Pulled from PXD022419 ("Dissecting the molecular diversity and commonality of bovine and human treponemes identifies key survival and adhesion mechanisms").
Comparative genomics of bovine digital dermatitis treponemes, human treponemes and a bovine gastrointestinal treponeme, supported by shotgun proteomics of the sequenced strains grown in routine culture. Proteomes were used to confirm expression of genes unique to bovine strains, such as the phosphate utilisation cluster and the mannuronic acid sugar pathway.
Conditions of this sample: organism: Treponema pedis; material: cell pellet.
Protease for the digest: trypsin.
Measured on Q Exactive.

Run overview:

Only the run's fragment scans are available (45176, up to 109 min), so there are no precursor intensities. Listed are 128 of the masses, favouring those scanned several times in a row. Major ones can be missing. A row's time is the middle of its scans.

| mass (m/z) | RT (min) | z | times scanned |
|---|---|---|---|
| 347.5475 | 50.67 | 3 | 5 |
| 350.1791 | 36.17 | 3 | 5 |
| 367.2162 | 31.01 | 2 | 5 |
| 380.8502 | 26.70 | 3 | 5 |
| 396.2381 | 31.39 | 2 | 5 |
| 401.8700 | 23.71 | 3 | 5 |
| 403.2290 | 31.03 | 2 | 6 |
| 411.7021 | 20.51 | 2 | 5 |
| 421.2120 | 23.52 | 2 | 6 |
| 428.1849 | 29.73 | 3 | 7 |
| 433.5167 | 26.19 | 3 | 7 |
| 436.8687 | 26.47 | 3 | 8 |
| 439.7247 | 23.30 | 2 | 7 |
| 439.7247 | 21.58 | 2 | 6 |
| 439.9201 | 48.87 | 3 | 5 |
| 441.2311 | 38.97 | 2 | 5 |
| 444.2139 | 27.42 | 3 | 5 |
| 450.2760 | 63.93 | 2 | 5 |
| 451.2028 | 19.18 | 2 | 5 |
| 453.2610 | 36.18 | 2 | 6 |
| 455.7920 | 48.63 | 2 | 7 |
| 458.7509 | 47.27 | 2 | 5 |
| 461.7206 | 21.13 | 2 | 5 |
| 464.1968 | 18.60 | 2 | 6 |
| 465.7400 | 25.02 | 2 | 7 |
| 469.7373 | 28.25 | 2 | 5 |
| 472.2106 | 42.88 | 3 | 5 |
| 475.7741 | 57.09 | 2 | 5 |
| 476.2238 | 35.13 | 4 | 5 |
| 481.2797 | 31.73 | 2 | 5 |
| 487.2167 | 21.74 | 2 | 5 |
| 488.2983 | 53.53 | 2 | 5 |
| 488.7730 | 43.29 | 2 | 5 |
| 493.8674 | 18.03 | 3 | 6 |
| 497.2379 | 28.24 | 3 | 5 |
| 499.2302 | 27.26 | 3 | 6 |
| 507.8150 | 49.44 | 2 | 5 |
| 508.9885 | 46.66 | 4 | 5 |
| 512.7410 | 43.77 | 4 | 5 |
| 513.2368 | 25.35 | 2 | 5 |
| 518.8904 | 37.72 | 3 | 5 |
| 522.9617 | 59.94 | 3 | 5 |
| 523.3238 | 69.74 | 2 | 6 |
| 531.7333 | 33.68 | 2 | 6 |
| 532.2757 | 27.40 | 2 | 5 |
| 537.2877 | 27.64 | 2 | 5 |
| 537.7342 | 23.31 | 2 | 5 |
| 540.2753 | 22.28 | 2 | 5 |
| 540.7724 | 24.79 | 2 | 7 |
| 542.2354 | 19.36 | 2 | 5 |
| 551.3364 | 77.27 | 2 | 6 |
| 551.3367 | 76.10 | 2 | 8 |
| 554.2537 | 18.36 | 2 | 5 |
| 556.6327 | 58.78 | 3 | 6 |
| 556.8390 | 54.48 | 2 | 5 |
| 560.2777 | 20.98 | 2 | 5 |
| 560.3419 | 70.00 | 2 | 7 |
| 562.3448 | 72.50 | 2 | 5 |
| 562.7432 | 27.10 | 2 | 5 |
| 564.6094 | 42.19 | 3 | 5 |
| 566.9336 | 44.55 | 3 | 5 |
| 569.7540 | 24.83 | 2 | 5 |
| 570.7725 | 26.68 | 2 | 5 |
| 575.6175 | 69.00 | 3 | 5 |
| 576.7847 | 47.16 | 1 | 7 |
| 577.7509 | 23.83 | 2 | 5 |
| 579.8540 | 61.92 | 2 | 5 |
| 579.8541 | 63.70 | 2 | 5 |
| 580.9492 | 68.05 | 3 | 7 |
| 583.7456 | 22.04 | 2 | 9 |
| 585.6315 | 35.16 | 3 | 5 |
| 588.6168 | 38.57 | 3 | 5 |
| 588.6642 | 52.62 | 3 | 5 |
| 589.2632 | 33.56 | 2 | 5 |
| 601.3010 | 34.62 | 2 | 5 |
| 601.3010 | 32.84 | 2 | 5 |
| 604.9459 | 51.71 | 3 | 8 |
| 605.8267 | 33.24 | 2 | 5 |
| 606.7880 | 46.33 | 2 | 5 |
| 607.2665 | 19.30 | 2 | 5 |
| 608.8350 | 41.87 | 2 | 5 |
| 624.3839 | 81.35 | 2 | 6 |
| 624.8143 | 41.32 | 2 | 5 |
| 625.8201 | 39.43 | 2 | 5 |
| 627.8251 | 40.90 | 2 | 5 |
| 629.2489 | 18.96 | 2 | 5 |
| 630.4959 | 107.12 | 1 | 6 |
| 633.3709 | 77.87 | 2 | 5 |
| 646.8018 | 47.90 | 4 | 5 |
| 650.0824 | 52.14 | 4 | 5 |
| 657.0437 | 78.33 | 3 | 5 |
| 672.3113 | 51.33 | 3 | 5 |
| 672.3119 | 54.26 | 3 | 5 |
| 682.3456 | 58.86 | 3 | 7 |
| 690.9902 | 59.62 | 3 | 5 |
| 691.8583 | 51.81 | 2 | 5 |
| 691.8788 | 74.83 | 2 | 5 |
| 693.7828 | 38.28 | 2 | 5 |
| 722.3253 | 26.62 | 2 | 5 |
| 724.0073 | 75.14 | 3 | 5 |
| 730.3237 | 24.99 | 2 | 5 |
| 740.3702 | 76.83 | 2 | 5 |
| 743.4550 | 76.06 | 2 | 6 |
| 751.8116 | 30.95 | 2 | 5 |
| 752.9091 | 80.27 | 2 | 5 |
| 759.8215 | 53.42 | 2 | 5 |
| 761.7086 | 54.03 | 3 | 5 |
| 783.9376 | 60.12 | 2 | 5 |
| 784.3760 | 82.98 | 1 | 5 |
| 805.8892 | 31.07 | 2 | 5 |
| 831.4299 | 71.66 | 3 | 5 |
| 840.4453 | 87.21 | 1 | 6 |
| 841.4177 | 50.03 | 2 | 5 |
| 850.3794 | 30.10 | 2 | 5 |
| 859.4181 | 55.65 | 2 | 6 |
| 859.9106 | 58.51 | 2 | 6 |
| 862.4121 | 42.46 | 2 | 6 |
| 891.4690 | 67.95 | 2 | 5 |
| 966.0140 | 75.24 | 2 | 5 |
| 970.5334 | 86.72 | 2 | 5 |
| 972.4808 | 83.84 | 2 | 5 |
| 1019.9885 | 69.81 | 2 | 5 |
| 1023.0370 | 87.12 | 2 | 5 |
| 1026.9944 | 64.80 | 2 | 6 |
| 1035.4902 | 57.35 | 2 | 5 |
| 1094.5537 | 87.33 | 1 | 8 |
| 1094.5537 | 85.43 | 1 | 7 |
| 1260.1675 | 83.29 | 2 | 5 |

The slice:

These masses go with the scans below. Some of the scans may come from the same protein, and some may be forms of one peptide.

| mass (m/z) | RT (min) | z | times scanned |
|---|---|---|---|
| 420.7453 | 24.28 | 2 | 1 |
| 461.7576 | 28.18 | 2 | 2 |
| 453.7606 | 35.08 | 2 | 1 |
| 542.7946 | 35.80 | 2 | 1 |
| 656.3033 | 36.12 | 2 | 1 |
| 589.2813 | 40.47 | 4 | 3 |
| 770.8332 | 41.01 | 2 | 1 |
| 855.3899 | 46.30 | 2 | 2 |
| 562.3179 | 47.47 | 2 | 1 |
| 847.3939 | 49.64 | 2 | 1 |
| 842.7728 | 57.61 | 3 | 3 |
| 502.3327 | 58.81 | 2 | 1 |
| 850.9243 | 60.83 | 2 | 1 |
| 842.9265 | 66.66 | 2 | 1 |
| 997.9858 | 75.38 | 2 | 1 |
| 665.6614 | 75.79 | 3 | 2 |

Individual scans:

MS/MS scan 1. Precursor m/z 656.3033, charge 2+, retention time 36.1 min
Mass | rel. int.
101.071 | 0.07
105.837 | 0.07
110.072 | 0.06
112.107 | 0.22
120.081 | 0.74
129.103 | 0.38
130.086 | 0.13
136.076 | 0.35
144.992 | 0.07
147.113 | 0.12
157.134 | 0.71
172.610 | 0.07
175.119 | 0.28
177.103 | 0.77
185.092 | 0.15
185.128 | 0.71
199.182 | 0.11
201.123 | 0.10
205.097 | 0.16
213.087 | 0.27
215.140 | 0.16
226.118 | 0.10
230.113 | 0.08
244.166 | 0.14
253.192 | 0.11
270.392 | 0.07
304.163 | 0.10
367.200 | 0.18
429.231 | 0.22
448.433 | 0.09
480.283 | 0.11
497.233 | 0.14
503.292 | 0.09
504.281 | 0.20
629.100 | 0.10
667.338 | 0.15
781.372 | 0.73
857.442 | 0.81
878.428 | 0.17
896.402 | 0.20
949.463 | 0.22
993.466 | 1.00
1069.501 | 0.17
Explained peaks:
175.119 y1 +R
304.163 y2 +E
504.281 y4 +TV
667.338 y5 +Y
781.372 y6 +N
896.402 y7 +D
993.466 y8 +P
497.233 y8^2
205.097 b2 +GF
177.103 a2
185.092 internal-PD-CO
201.123 internal-TV
213.087 internal-PD
120.081 imm(F)
136.076 imm(Y)
Candidates:
1. GFNPDNYTVER (confident, 99%)

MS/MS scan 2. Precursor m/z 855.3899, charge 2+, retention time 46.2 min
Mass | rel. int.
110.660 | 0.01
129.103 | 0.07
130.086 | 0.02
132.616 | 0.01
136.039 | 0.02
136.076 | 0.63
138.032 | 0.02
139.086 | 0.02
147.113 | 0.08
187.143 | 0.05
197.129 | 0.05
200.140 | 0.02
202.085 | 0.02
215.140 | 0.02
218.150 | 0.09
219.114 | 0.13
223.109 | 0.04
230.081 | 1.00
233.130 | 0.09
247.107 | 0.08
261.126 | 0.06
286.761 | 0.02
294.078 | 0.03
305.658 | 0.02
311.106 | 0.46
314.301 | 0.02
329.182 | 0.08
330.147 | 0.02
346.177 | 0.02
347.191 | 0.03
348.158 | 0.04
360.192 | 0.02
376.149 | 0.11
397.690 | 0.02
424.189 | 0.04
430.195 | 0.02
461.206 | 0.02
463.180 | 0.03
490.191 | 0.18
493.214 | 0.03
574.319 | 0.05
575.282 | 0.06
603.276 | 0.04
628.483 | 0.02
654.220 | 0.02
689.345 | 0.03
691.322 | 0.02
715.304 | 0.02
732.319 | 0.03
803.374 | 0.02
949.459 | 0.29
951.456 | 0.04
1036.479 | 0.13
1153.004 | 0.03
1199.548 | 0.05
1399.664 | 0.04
Explained peaks:
147.113 y1 +K
218.150 y2 +A
347.191 y3 +E
574.319 y5 +NI
689.345 y6 +D
949.459 y8 +PY
1036.479 y9 +S
1199.548 y10 +Y
1399.664 y12 +LS
311.106 b2 +YM[Oxidation]
424.189 b3 +L
129.103 y1-H2O
130.086 y1-NH3
200.140 y2-H2O
329.182 y3-H2O
247.107 b2-CH4SO
360.192 b3-CH4SO
493.214 b4-H2O
233.130 internal-M[Oxidation]L-CO
261.126 internal-M[Oxidation]L
330.147 internal-M[Oxidation]LS-H2O
348.158 internal-M[Oxidation]LS
376.149 internal-PYD
463.180 internal-SPYD
490.191 internal-PYDN
603.276 internal-PYDNI
732.319 internal-PYDNIE
136.076 imm(Y)
Candidates:
1. YM[Oxidation]LSYSPYDNIEAK (confident, 99%)

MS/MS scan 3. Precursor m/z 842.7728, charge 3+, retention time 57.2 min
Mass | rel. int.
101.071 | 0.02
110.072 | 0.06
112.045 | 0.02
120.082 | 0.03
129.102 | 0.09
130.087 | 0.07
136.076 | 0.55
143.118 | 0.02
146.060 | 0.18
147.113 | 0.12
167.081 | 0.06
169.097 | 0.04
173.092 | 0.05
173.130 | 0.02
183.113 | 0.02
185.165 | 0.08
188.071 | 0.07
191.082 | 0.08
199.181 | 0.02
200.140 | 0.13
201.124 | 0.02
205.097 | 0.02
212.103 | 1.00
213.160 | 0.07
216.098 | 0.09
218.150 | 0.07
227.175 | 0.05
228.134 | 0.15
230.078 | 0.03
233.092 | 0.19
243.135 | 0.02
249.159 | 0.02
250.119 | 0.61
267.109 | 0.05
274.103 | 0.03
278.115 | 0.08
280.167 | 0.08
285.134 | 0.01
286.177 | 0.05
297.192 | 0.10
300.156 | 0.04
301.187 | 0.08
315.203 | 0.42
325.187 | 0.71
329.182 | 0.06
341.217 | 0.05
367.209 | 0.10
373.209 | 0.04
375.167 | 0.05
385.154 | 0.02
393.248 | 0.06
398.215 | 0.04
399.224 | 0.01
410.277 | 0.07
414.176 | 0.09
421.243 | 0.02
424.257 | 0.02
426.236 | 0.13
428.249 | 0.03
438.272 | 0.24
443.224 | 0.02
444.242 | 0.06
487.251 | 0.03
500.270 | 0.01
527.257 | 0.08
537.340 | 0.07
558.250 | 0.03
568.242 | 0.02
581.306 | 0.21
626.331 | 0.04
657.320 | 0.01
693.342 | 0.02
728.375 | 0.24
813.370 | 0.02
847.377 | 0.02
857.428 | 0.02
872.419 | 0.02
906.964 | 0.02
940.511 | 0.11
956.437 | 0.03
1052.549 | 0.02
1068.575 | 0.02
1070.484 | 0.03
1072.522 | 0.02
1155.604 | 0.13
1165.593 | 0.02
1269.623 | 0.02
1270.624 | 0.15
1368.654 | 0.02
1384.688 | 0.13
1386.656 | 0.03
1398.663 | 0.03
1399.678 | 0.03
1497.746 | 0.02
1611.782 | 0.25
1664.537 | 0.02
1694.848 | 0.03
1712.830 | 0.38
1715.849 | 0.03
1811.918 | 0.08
Explained peaks:
147.113 y1 +K
218.150 y2 +A
315.203 y3 +P
444.242 y4 +E
581.306 y5 +H
728.375 y6 +F
940.511 y8 +VL
1068.575 y9 +Q
1155.604 y10 +S
1270.624 y11 +D
1384.688 y12 +N
1497.746 y13 +I
1611.782 y15 +GG
1712.830 y16 +T
1811.918 y17 +V
278.115 b2 +NY
375.167 b3 +P
129.102 y1-H2O
130.087 y1-NH3
200.140 y2-H2O
201.124 y2-NH3
297.192 y3-H2O
426.236 y4-H2O
1694.848 y16-H2O
250.119 a2
169.097 internal-PA
185.165 internal-LV-CO
199.181 internal-IL-CO
212.103 internal-PN
213.160 internal-LV
216.098 internal-SQ
227.175 internal-IL
228.134 internal-NI
230.078 internal-ND
267.109 internal-HE
285.134 internal-FH
325.187 internal-PNI
329.182 internal-TGGI
341.217 internal-NIL
398.215 internal-LFH
414.176 internal-FHE
428.249 internal-SQVL
438.272 internal-PNIL
527.257 internal-LFHE
537.340 internal-PNILV
101.071 imm(Q)
110.072 imm(H)
120.082 imm(F)
136.076 imm(Y)
Candidates:
1. NYPNILVTGGINDSQVLFHEPAK (confident, 99%)

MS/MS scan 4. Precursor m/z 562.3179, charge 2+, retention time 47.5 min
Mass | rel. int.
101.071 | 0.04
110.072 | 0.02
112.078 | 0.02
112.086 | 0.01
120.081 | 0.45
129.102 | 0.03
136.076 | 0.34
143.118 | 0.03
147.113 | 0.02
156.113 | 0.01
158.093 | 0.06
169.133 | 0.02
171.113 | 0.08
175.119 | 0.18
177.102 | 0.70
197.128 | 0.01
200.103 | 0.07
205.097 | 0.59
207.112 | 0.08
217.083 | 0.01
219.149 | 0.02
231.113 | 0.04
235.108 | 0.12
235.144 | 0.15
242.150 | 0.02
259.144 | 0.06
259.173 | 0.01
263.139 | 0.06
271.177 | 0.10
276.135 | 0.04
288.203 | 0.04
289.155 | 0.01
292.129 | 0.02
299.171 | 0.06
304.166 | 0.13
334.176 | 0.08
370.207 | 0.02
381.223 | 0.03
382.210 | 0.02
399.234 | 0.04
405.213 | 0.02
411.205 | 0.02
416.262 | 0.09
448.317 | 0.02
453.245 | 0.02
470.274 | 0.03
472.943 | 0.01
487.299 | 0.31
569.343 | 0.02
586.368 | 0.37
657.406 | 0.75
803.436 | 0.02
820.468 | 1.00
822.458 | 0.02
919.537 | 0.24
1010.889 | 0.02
Explained peaks:
175.119 y1 +R
288.203 y2 +I
416.262 y3 +Q
487.299 y4 +A
586.368 y5 +V
657.406 y6 +A
820.468 y7 +Y
919.537 y8 +V
205.097 b2 +GF
304.166 b3 +V
158.093 y1-NH3
271.177 y2-NH3
399.234 y3-NH3
470.274 y4-NH3
569.343 y5-NH3
803.436 y7-NH3
177.102 a2
143.118 internal-AV-CO
171.113 internal-AV
200.103 internal-AQ
207.112 internal-YA-CO
235.108 internal-YA
235.144 internal-VY-CO
242.150 internal-QI
263.139 internal-VY
299.171 internal-VAQ
334.176 internal-VYA
370.207 internal-AVAQ
405.213 internal-YAVA
101.071 imm(Q)
112.086 imm(R-NH3)
120.081 imm(F)
136.076 imm(Y)
Candidates:
1. GFVYAVAQIR (confident, 99%)

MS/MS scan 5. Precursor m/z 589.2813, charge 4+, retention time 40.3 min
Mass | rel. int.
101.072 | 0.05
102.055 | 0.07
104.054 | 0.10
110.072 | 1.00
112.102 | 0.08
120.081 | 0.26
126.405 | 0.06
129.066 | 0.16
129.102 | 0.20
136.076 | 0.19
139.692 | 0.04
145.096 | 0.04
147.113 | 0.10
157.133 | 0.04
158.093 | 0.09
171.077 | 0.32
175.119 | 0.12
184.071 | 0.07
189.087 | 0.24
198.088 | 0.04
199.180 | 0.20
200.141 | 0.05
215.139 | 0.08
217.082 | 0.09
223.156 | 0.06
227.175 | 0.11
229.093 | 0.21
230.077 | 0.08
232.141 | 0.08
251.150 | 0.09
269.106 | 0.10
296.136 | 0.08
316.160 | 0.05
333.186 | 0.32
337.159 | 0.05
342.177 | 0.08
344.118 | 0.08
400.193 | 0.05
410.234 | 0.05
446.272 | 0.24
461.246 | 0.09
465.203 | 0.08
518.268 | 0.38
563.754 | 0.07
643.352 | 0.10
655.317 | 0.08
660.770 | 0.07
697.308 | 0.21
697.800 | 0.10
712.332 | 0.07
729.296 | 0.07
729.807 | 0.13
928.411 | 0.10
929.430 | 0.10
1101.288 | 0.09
Explained peaks:
175.119 y1 +R
232.141 y2 +G
333.186 y3 +T
461.246 y5 +GA
518.268 y6 +G
655.317 y7 +H
400.193 y9^2 +SG
928.411 y10 +E
660.770 y13^2 +MNM[Oxidation]
729.296 y14^2 +H
217.082 b2 +TD
158.093 y1-NH3
316.160 y3-NH3
697.308 y14-CH4SO^2
189.087 a2
101.072 internal-GA-CO
129.066 internal-GA
199.180 internal-IL-CO
223.156 internal-LH-CO
227.175 internal-IL
229.093 internal-NN
230.077 internal-DN
251.150 internal-LH
269.106 internal-HM
342.177 internal-NNI
344.118 internal-DNN
102.055 imm(E)
104.054 imm(M)
110.072 imm(H)
Candidates:
1. TDNNILILHMNM[Oxidation]ESGHGGATGR (possible, 55%)
2. TDNNILILHM[Oxidation]NMESGHGGATGR (possible, 45%)

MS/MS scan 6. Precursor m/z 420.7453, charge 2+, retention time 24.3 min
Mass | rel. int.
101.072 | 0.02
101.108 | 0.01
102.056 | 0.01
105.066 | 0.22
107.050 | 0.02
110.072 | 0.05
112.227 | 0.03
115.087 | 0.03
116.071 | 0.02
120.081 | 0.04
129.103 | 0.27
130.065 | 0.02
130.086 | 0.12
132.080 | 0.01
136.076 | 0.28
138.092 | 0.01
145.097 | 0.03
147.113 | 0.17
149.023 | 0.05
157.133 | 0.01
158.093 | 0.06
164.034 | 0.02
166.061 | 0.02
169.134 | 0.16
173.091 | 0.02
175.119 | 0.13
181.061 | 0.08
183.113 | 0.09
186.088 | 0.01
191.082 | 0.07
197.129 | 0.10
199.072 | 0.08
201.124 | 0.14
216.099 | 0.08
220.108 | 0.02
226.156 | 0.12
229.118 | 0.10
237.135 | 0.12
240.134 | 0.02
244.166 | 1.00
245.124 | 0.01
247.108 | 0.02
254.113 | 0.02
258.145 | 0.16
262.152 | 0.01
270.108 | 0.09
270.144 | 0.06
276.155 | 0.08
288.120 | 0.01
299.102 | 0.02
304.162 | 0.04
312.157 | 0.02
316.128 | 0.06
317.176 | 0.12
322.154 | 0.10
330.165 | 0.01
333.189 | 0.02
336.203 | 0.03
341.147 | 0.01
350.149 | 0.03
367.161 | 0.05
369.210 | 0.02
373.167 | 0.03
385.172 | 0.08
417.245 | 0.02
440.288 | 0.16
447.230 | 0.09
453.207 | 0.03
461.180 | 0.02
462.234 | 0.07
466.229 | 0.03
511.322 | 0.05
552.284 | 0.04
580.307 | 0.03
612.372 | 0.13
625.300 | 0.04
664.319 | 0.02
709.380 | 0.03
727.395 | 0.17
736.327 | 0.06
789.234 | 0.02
Explained peaks:
147.113 y1 +K
244.166 y2 +P
440.288 y4 +PV
511.322 y5 +A
612.372 y6 +T
727.395 y7 +D
229.118 b2 +ID
330.165 b3 +T
129.103 y1-H2O
130.086 y1-NH3
226.156 y2-H2O
709.380 y7-H2O
312.157 b3-H2O
201.124 a2
270.108 internal-DTA-H2O
270.144 internal-TAP
288.120 internal-DTA
369.210 internal-TAPV
385.172 internal-DTAP
101.108 imm(K)
Candidates:
1. IDTAPVPK (confident, 99%)

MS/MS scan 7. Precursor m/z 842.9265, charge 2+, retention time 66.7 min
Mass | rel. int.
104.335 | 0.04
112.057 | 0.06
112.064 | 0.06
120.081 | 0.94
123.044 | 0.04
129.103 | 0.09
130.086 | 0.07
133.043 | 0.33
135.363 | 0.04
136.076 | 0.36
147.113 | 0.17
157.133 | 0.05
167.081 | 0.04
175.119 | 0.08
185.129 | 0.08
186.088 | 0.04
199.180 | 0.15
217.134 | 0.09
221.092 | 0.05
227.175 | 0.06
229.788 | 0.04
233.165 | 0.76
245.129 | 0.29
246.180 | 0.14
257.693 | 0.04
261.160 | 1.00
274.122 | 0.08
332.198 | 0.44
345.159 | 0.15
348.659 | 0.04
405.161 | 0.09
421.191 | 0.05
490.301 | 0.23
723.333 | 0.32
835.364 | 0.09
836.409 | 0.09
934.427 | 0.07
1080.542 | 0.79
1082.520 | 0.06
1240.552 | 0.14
Explained peaks:
147.113 y1 +K
246.180 y2 +V
723.333 y7
836.409 y8 +I
1080.542 y10 +PF
1240.552 y11 +C[Carbamidomethyl]
261.160 b2 +FL
332.198 b3 +A
129.103 y1-H2O
130.086 y1-NH3
233.165 a2
157.133 internal-LA-CO
185.129 internal-LA
217.134 internal-PF-CO
245.129 internal-PF
274.122 internal-LC[Carbamidomethyl]
345.159 internal-ALC[Carbamidomethyl]
405.161 internal-C[Carbamidomethyl]PF
120.081 imm(F)
133.043 imm(C(cam))
Candidates:
1. FLALC[Carbamidomethyl]PFIGMSSDVK (confident, 99%)

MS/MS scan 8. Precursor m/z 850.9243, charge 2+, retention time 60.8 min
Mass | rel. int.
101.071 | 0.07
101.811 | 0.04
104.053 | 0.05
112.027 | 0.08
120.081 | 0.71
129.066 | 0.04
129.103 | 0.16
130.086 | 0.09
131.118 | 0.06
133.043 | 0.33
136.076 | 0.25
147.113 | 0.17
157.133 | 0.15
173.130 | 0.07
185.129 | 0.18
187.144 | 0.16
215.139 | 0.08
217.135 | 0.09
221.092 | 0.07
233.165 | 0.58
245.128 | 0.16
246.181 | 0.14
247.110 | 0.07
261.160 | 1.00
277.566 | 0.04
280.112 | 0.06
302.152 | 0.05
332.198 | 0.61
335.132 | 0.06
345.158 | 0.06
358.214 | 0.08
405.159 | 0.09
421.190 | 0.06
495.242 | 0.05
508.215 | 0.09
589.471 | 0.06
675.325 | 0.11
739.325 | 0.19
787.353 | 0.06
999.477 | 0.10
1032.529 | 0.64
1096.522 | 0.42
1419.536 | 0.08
Against scan 7, the neutral mass is about 16.00 Da heavier. The peaks in common include that scan's b2, b3, y1 and y2. Moved by the same mass: that scan's y7 to 739.325, y10 to 1096.522.
Explained peaks:
147.113 y1 +K
246.181 y2 +V
739.325 y7
999.477 y9 +FI
1096.522 y10 +P
261.160 b2 +FL
332.198 b3 +A
129.103 y1-H2O
130.086 y1-NH3
675.325 y7-CH4SO
1032.529 y10-CH4SO
233.165 a2
157.133 internal-LA-CO
185.129 internal-LA
217.135 internal-PF-CO
245.128 internal-PF
345.158 internal-ALC[Carbamidomethyl]
358.214 internal-PFI
405.159 internal-C[Carbamidomethyl]PF
104.053 imm(M)
120.081 imm(F)
133.043 imm(C(cam))
Candidates:
1. FLALC[Carbamidomethyl]PFIGM[Oxidation]SSDVK (confident, 99%)

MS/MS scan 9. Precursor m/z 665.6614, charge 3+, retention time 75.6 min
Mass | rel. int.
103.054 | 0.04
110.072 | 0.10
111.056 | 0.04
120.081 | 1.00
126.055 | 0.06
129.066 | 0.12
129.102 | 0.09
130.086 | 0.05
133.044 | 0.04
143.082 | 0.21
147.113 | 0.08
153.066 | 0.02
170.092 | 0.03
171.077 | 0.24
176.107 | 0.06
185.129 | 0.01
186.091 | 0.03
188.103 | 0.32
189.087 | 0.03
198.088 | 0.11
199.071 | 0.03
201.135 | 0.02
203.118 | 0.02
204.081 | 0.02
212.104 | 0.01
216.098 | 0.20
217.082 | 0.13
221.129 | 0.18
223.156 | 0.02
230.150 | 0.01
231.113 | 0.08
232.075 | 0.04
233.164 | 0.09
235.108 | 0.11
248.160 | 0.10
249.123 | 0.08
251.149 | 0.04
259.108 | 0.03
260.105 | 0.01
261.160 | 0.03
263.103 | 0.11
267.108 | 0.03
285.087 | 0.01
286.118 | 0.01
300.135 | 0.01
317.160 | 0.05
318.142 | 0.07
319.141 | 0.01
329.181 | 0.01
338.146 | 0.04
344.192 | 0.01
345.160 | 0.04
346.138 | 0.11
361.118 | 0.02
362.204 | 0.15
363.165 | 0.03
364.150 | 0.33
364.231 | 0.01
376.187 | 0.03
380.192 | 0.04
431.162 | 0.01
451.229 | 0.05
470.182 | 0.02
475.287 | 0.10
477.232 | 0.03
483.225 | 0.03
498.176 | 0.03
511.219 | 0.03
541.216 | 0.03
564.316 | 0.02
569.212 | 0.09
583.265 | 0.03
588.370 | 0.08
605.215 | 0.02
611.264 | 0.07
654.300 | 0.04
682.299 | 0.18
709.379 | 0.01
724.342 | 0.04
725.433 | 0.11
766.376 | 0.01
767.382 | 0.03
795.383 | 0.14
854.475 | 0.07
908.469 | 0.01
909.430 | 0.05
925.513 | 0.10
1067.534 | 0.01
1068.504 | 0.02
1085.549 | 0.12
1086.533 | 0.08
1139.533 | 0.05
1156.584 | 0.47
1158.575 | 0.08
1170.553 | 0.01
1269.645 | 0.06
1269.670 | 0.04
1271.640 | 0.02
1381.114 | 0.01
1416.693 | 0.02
Explained peaks:
147.113 y1 +K
248.160 y2 +T
362.204 y3 +N
475.287 y4 +I
588.370 y5 +L
725.433 y6 +H
854.475 y7 +E
925.513 y8 +A
1085.549 y9 +C[Carbamidomethyl]
1156.584 y10 +A
1269.670 y11 +I
766.376 y13^2 +DF
216.098 b2 +NT
363.165 b3 +F
129.102 y1-H2O
130.086 y1-NH3
230.150 y2-H2O
344.192 y3-H2O
908.469 y8-NH3
1067.534 y9-H2O
1068.504 y9-NH3
1139.533 y10-NH3
198.088 b2-H2O
199.071 b2-NH3
345.160 b3-H2O
346.138 b3-NH3
188.103 a2
185.129 internal-IA
189.087 internal-TD-CO
204.081 internal-AC[Carbamidomethyl]-CO
217.082 internal-TD
221.129 internal-TF-CO
223.156 internal-HL-CO
231.113 internal-TF-H2O
232.075 internal-AC[Carbamidomethyl]
233.164 internal-FI-CO
235.108 internal-DF-CO
249.123 internal-TF
251.149 internal-HL
261.160 internal-FI
263.103 internal-DF
267.108 internal-EH
329.181 internal-INT
338.146 internal-AEH
361.118 internal-C[Carbamidomethyl]AE
364.150 internal-FTD
376.187 internal-DFI
380.192 internal-EHL
451.229 internal-AEHL
477.232 internal-TDFI
498.176 internal-C[Carbamidomethyl]AEH
511.219 internal-FTDF
110.072 imm(H)
120.081 imm(F)
133.044 imm(C(cam))
Candidates:
1. NTFTDFIAC[Carbamidomethyl]AEHLINTK (confident, 99%)

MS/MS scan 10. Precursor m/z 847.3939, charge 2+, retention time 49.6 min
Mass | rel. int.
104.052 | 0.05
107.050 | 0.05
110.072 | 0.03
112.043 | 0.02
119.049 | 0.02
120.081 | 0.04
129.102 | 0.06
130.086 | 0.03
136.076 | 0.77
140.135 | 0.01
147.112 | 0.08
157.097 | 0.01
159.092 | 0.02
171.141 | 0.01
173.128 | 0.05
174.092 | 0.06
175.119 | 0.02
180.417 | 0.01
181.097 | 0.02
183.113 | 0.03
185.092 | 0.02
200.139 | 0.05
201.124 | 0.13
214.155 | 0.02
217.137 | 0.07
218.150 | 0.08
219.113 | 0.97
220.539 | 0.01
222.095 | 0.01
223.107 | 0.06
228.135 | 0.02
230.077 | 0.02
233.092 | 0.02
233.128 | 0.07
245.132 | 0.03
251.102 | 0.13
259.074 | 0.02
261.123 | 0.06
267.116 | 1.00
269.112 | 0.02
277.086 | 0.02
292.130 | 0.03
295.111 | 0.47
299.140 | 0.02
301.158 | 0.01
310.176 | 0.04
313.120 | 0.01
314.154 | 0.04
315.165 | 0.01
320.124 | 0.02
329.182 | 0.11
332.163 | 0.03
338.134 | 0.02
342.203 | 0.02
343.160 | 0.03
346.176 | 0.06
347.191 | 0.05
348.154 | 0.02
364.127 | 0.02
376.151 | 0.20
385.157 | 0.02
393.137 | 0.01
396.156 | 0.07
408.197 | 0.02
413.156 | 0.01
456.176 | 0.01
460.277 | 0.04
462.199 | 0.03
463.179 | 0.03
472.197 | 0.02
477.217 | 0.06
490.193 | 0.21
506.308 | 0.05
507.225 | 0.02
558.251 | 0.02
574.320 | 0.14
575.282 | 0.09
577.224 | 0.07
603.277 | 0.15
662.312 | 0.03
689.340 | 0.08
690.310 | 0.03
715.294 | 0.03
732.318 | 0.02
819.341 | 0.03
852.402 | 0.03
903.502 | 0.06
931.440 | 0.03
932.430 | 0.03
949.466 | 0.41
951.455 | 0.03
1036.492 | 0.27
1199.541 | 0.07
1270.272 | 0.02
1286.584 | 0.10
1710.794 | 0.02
Compared with scan 2, the neutral mass is about 15.99 Da lighter. Recurring here: scan 2's y1, y2, y3, y5, y6, y8, y9 and y10. Shifted by that mass: that scan's b2 to 295.111, b3 to 408.197.
Explained peaks:
147.112 y1 +K
218.150 y2 +A
347.191 y3 +E
460.277 y4 +I
574.320 y5 +N
689.340 y6 +D
852.402 y7 +Y
949.466 y8 +P
1036.492 y9 +S
1199.541 y10 +Y
1286.584 y11 +S
295.111 b2 +YM
408.197 b3 +L
129.102 y1-H2O
130.086 y1-NH3
200.139 y2-H2O
201.124 y2-NH3
329.182 y3-H2O
931.440 y8-H2O
932.430 y8-NH3
477.217 b4-H2O
267.116 a2
157.097 internal-SP-CO
185.092 internal-SP
217.137 internal-ML-CO
223.107 internal-SY-CO
228.135 internal-NI
230.077 internal-DN
233.092 internal-SY-H2O
233.128 internal-PY-CO
245.132 internal-ML
251.102 internal-SY
261.123 internal-PY
314.154 internal-MLS-H2O
320.124 internal-SYS-H2O
332.163 internal-MLS
338.134 internal-SYS
343.160 internal-DNI
348.154 internal-YSP
376.151 internal-PYD
393.137 internal-YDN
463.179 internal-SPYD
490.193 internal-PYDN
603.277 internal-PYDNI
732.318 internal-PYDNIE
104.052 imm(M)
136.076 imm(Y)
Candidates:
1. YMLSYSPYDNIEAK (confident, 99%)

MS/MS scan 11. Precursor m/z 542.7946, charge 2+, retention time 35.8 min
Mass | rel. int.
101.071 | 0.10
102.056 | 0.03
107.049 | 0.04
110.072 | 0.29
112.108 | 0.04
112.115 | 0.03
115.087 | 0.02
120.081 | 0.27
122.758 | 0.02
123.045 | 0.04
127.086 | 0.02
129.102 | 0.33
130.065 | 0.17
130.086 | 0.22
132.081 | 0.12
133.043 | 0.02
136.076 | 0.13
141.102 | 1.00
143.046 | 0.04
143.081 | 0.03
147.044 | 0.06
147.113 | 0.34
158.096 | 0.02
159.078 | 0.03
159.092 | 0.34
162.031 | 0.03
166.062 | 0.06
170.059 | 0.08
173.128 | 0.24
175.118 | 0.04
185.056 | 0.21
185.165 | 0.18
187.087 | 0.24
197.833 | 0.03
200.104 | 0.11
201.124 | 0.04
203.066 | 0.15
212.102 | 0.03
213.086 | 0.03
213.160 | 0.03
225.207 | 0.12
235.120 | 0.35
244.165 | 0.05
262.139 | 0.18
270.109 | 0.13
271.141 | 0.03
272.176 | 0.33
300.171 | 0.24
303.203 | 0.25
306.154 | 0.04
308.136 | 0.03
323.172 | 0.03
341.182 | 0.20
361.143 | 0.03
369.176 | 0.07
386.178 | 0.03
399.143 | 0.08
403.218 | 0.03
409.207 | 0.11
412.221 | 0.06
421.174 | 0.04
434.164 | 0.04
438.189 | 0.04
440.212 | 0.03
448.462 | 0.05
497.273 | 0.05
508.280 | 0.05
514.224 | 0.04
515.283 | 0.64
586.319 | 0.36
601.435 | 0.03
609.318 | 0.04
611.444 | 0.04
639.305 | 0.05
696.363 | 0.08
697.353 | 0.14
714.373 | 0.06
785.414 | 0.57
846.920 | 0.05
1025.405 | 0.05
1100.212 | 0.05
Explained peaks:
147.113 y1 +K
303.203 y3 +GV
515.283 y5 +PD
586.319 y6 +A
714.373 y7 +Q
785.414 y8 +A
300.171 b2 +LW
129.102 y1-H2O
130.086 y1-NH3
497.273 y5-H2O
696.363 y7-H2O
697.353 y7-NH3
272.176 a2
270.109 internal-PDG
271.141 internal-AQA
369.176 internal-PDGV
101.071 imm(Q)
159.092 imm(W)
Candidates:
1. LWAQAPDGVK (confident, 99%)

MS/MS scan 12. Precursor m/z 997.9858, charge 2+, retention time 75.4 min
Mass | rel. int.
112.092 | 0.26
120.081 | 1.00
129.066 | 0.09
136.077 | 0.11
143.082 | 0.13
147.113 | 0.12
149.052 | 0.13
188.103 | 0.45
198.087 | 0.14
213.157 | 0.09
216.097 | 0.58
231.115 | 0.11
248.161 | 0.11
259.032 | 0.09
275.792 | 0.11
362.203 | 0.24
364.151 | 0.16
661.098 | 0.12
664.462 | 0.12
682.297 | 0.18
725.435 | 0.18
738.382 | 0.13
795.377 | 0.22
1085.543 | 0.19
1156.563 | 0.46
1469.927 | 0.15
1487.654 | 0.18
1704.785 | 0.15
Same neutral mass as scan 9, in a different charge state and at about the same time. The peaks in common include that scan's b2, y1, y2, y3, y6, y9 and y10.
Explained peaks:
147.113 y1 +K
248.161 y2 +T
362.203 y3 +N
725.435 y6 +HLI
1085.543 y9 +C[Carbamidomethyl]AE
1156.563 y10 +A
216.097 b2 +NT
198.087 b2-H2O
188.103 a2
364.151 internal-FTD
120.081 imm(F)
Candidates:
1. NTFTDFIAC[Carbamidomethyl]AEHLINTK (probable, 90%)

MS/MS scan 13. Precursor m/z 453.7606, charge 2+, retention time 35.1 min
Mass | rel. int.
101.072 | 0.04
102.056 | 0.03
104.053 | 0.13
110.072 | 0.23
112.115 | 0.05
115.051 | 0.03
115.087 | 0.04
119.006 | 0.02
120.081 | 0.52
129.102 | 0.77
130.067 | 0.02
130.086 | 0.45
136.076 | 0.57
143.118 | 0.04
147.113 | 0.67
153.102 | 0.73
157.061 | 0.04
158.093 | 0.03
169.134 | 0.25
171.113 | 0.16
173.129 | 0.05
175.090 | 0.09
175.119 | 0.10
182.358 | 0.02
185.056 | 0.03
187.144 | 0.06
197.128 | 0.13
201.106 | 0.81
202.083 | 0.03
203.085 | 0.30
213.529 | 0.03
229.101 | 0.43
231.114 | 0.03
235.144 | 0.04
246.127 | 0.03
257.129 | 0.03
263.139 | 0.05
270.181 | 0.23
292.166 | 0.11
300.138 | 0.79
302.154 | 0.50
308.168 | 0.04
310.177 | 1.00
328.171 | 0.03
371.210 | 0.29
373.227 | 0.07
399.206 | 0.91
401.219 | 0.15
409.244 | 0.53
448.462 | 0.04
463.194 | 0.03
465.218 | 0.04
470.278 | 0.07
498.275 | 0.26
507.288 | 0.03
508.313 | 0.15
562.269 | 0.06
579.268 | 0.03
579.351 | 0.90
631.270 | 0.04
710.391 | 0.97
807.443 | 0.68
Explained peaks:
147.113 y1 +K
310.177 y2 +Y
409.244 y3 +V
508.313 y4 +V
579.351 y5 +A
710.391 y6 +M
807.443 y7 +P
197.128 b2 +VP
328.171 b3 +M
399.206 b4 +A
498.275 b5 +V
129.102 y1-H2O
130.086 y1-NH3
292.166 y2-H2O
169.134 a2
371.210 a4
470.278 a5
143.118 internal-AV-CO
171.113 internal-AV
175.090 internal-MA-CO
201.106 internal-PM-CO
203.085 internal-MA
229.101 internal-PM
235.144 internal-VY-CO
263.139 internal-VY
270.181 internal-AVV
300.138 internal-PMA
302.154 internal-MAV
401.219 internal-MAVV
104.053 imm(M)
136.076 imm(Y)
Candidates:
1. VPMAVVYK (confident, 99%)

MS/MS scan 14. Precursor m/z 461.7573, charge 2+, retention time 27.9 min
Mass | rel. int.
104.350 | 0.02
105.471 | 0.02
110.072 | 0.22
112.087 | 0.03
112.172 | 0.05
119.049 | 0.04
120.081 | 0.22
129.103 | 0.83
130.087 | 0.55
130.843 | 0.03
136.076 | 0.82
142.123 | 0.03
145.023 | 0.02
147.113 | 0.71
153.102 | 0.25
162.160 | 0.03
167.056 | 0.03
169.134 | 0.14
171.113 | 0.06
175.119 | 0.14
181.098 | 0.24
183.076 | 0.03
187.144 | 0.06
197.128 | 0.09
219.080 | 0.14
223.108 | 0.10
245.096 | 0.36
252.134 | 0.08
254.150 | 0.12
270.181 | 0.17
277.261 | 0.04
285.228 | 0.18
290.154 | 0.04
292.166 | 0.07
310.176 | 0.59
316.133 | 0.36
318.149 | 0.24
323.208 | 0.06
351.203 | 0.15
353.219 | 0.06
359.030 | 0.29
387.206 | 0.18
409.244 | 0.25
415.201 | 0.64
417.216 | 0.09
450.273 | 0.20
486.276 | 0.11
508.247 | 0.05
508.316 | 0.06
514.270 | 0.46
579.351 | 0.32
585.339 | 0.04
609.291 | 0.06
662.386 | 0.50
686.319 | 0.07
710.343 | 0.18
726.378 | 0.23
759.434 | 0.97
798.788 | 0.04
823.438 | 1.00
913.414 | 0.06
Compared with scan 13, this peptide measures about 15.99 Da heavier. Recurring here: scan 13's b2, y1, y2, y3, y4 and y5. Shifted by that mass: that scan's b4 to 415.201, b5 to 514.270, y6 to 726.378, y7 to 823.438.
Explained peaks:
147.113 y1 +K
310.176 y2 +Y
409.244 y3 +V
508.316 y4 +V
579.351 y5 +A
726.378 y6 +M[Oxidation]
823.438 y7 +P
197.128 b2 +VP
415.201 b4 +M[Oxidation]A
514.270 b5 +V
129.103 y1-H2O
130.087 y1-NH3
292.166 y2-H2O
662.386 y6-CH4SO
351.203 b4-CH4SO
450.273 b5-CH4SO
169.134 a2
387.206 a4
486.276 a5
171.113 internal-AV
219.080 internal-M[Oxidation]A
245.096 internal-PM[Oxidation]
270.181 internal-AVV
316.133 internal-PM[Oxidation]A
318.149 internal-M[Oxidation]AV
417.216 internal-M[Oxidation]AVV
136.076 imm(Y)
Candidates:
1. VPM[Oxidation]AVVYK (confident, 99%)

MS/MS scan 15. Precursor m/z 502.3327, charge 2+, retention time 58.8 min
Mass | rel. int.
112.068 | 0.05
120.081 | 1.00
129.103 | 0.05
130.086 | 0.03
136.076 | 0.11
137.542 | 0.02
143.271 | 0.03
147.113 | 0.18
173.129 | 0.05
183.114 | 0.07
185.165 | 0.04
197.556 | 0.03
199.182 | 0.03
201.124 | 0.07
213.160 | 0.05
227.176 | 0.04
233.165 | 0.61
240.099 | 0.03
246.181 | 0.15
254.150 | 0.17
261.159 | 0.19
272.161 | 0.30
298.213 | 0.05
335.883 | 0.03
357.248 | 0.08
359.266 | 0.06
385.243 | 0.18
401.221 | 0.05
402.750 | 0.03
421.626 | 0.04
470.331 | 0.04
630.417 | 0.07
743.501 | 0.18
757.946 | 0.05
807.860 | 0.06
Explained peaks:
147.113 y1 +K
246.181 y2 +V
359.266 y3 +L
630.417 y6 +SAI
743.501 y7 +L
261.159 b2 +IF
129.103 y1-H2O
130.086 y1-NH3
233.165 a2
173.129 internal-LS-CO
183.114 internal-LS-H2O
185.165 internal-LV-CO
199.182 internal-IL-CO
201.124 internal-LS
213.160 internal-LV
227.176 internal-IL
254.150 internal-LSA-H2O
272.161 internal-LSA
298.213 internal-AIL
385.243 internal-LSAI
120.081 imm(F)
Candidates:
1. IFLSAILVK (confident, 99%)

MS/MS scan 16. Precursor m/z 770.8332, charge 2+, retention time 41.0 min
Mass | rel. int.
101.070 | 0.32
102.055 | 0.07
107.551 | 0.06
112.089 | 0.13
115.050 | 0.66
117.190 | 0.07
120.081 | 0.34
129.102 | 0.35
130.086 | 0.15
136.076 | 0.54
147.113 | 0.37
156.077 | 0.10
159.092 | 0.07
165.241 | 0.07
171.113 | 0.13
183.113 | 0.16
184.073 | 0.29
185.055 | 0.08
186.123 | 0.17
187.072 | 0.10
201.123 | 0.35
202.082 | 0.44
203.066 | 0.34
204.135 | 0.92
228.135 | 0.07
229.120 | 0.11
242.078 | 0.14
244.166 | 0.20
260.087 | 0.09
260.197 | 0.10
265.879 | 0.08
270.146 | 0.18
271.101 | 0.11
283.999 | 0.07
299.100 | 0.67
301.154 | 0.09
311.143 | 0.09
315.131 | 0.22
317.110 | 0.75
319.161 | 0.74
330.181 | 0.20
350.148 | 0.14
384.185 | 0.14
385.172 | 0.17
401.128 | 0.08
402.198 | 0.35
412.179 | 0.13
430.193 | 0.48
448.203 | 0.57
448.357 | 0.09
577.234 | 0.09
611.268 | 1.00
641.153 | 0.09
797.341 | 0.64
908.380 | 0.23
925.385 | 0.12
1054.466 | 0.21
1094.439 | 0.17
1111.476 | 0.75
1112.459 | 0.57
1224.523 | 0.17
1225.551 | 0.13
Explained peaks:
147.113 y1 +K
204.135 y2 +G
319.161 y3 +D
448.203 y4 +E
611.268 y5 +Y
797.341 y6 +W
1111.476 y9 +GEQ
115.050 b2 +GG
202.082 b3 +S
317.110 b4 +D
430.193 b5 +L
129.102 y1-H2O
130.086 y1-NH3
186.123 y2-H2O
301.154 y3-H2O
908.380 y7-NH3
1094.439 y9-NH3
184.073 b3-H2O
299.100 b4-H2O
412.179 b5-H2O
402.198 a5
171.113 internal-LG
185.055 internal-SD-H2O
187.072 internal-GE
201.123 internal-DL-CO
203.066 internal-SD
229.120 internal-DL
242.078 internal-GSD-H2O
260.087 internal-GSD
315.131 internal-GEQ
350.148 internal-WY
101.070 imm(Q)
102.055 imm(E)
136.076 imm(Y)
159.092 imm(W)
Candidates:
1. GGSDLGEQWYEDGK (confident, 99%)

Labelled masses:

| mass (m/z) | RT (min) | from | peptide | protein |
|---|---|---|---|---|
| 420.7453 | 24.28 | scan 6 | IDTAPVPK | nqrE |
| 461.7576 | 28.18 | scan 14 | VPM[Oxidation]AVVYK | ptrB |
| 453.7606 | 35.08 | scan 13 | VPMAVVYK | ptrB |
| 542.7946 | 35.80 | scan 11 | LWAQAPDGVK | ptrB |
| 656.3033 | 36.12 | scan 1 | GFNPDNYTVER | ptrB |
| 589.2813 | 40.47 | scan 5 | TDNNILILHMNM[Oxidation]ESGHGGATGR (site uncertain) | ptrB |
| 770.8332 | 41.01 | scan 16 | GGSDLGEQWYEDGK | ptrB |
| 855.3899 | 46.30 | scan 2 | YM[Oxidation]LSYSPYDNIEAK | ptrB |
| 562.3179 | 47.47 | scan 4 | GFVYAVAQIR | ptrB |
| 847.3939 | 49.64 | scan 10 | YMLSYSPYDNIEAK | ptrB |
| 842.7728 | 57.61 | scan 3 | NYPNILVTGGINDSQVLFHEPAK | ptrB |
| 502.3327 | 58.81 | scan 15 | IFLSAILVK | nqrE |
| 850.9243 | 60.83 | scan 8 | FLALC[Carbamidomethyl]PFIGM[Oxidation]SSDVK | nqrE |
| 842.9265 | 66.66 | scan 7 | FLALC[Carbamidomethyl]PFIGMSSDVK | nqrE |
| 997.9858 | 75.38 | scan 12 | NTFTDFIAC[Carbamidomethyl]AEHLINTK | ptrB |
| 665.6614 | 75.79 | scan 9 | NTFTDFIAC[Carbamidomethyl]AEHLINTK | ptrB |

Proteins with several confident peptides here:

- Scans 1, 2, 3, 4, 5, 9, 10, 11, 12, 13, 14 and 16: 9 peptides of Protease 2 (ptrB, S5ZKZ4, Treponema pedis). These scans cover residues 447-475, 513-536, 542-558, 630-666 and 676-697 of its 715 residues.
- Scans 6, 7, 8 and 15: 3 peptides of Na(+)-translocating NADH-quinone reductase, E subunit (nqrE, S5ZU30, Treponema pedis). These scans cover residues 10-18, 25-39 and 160-167 of its 193 residues.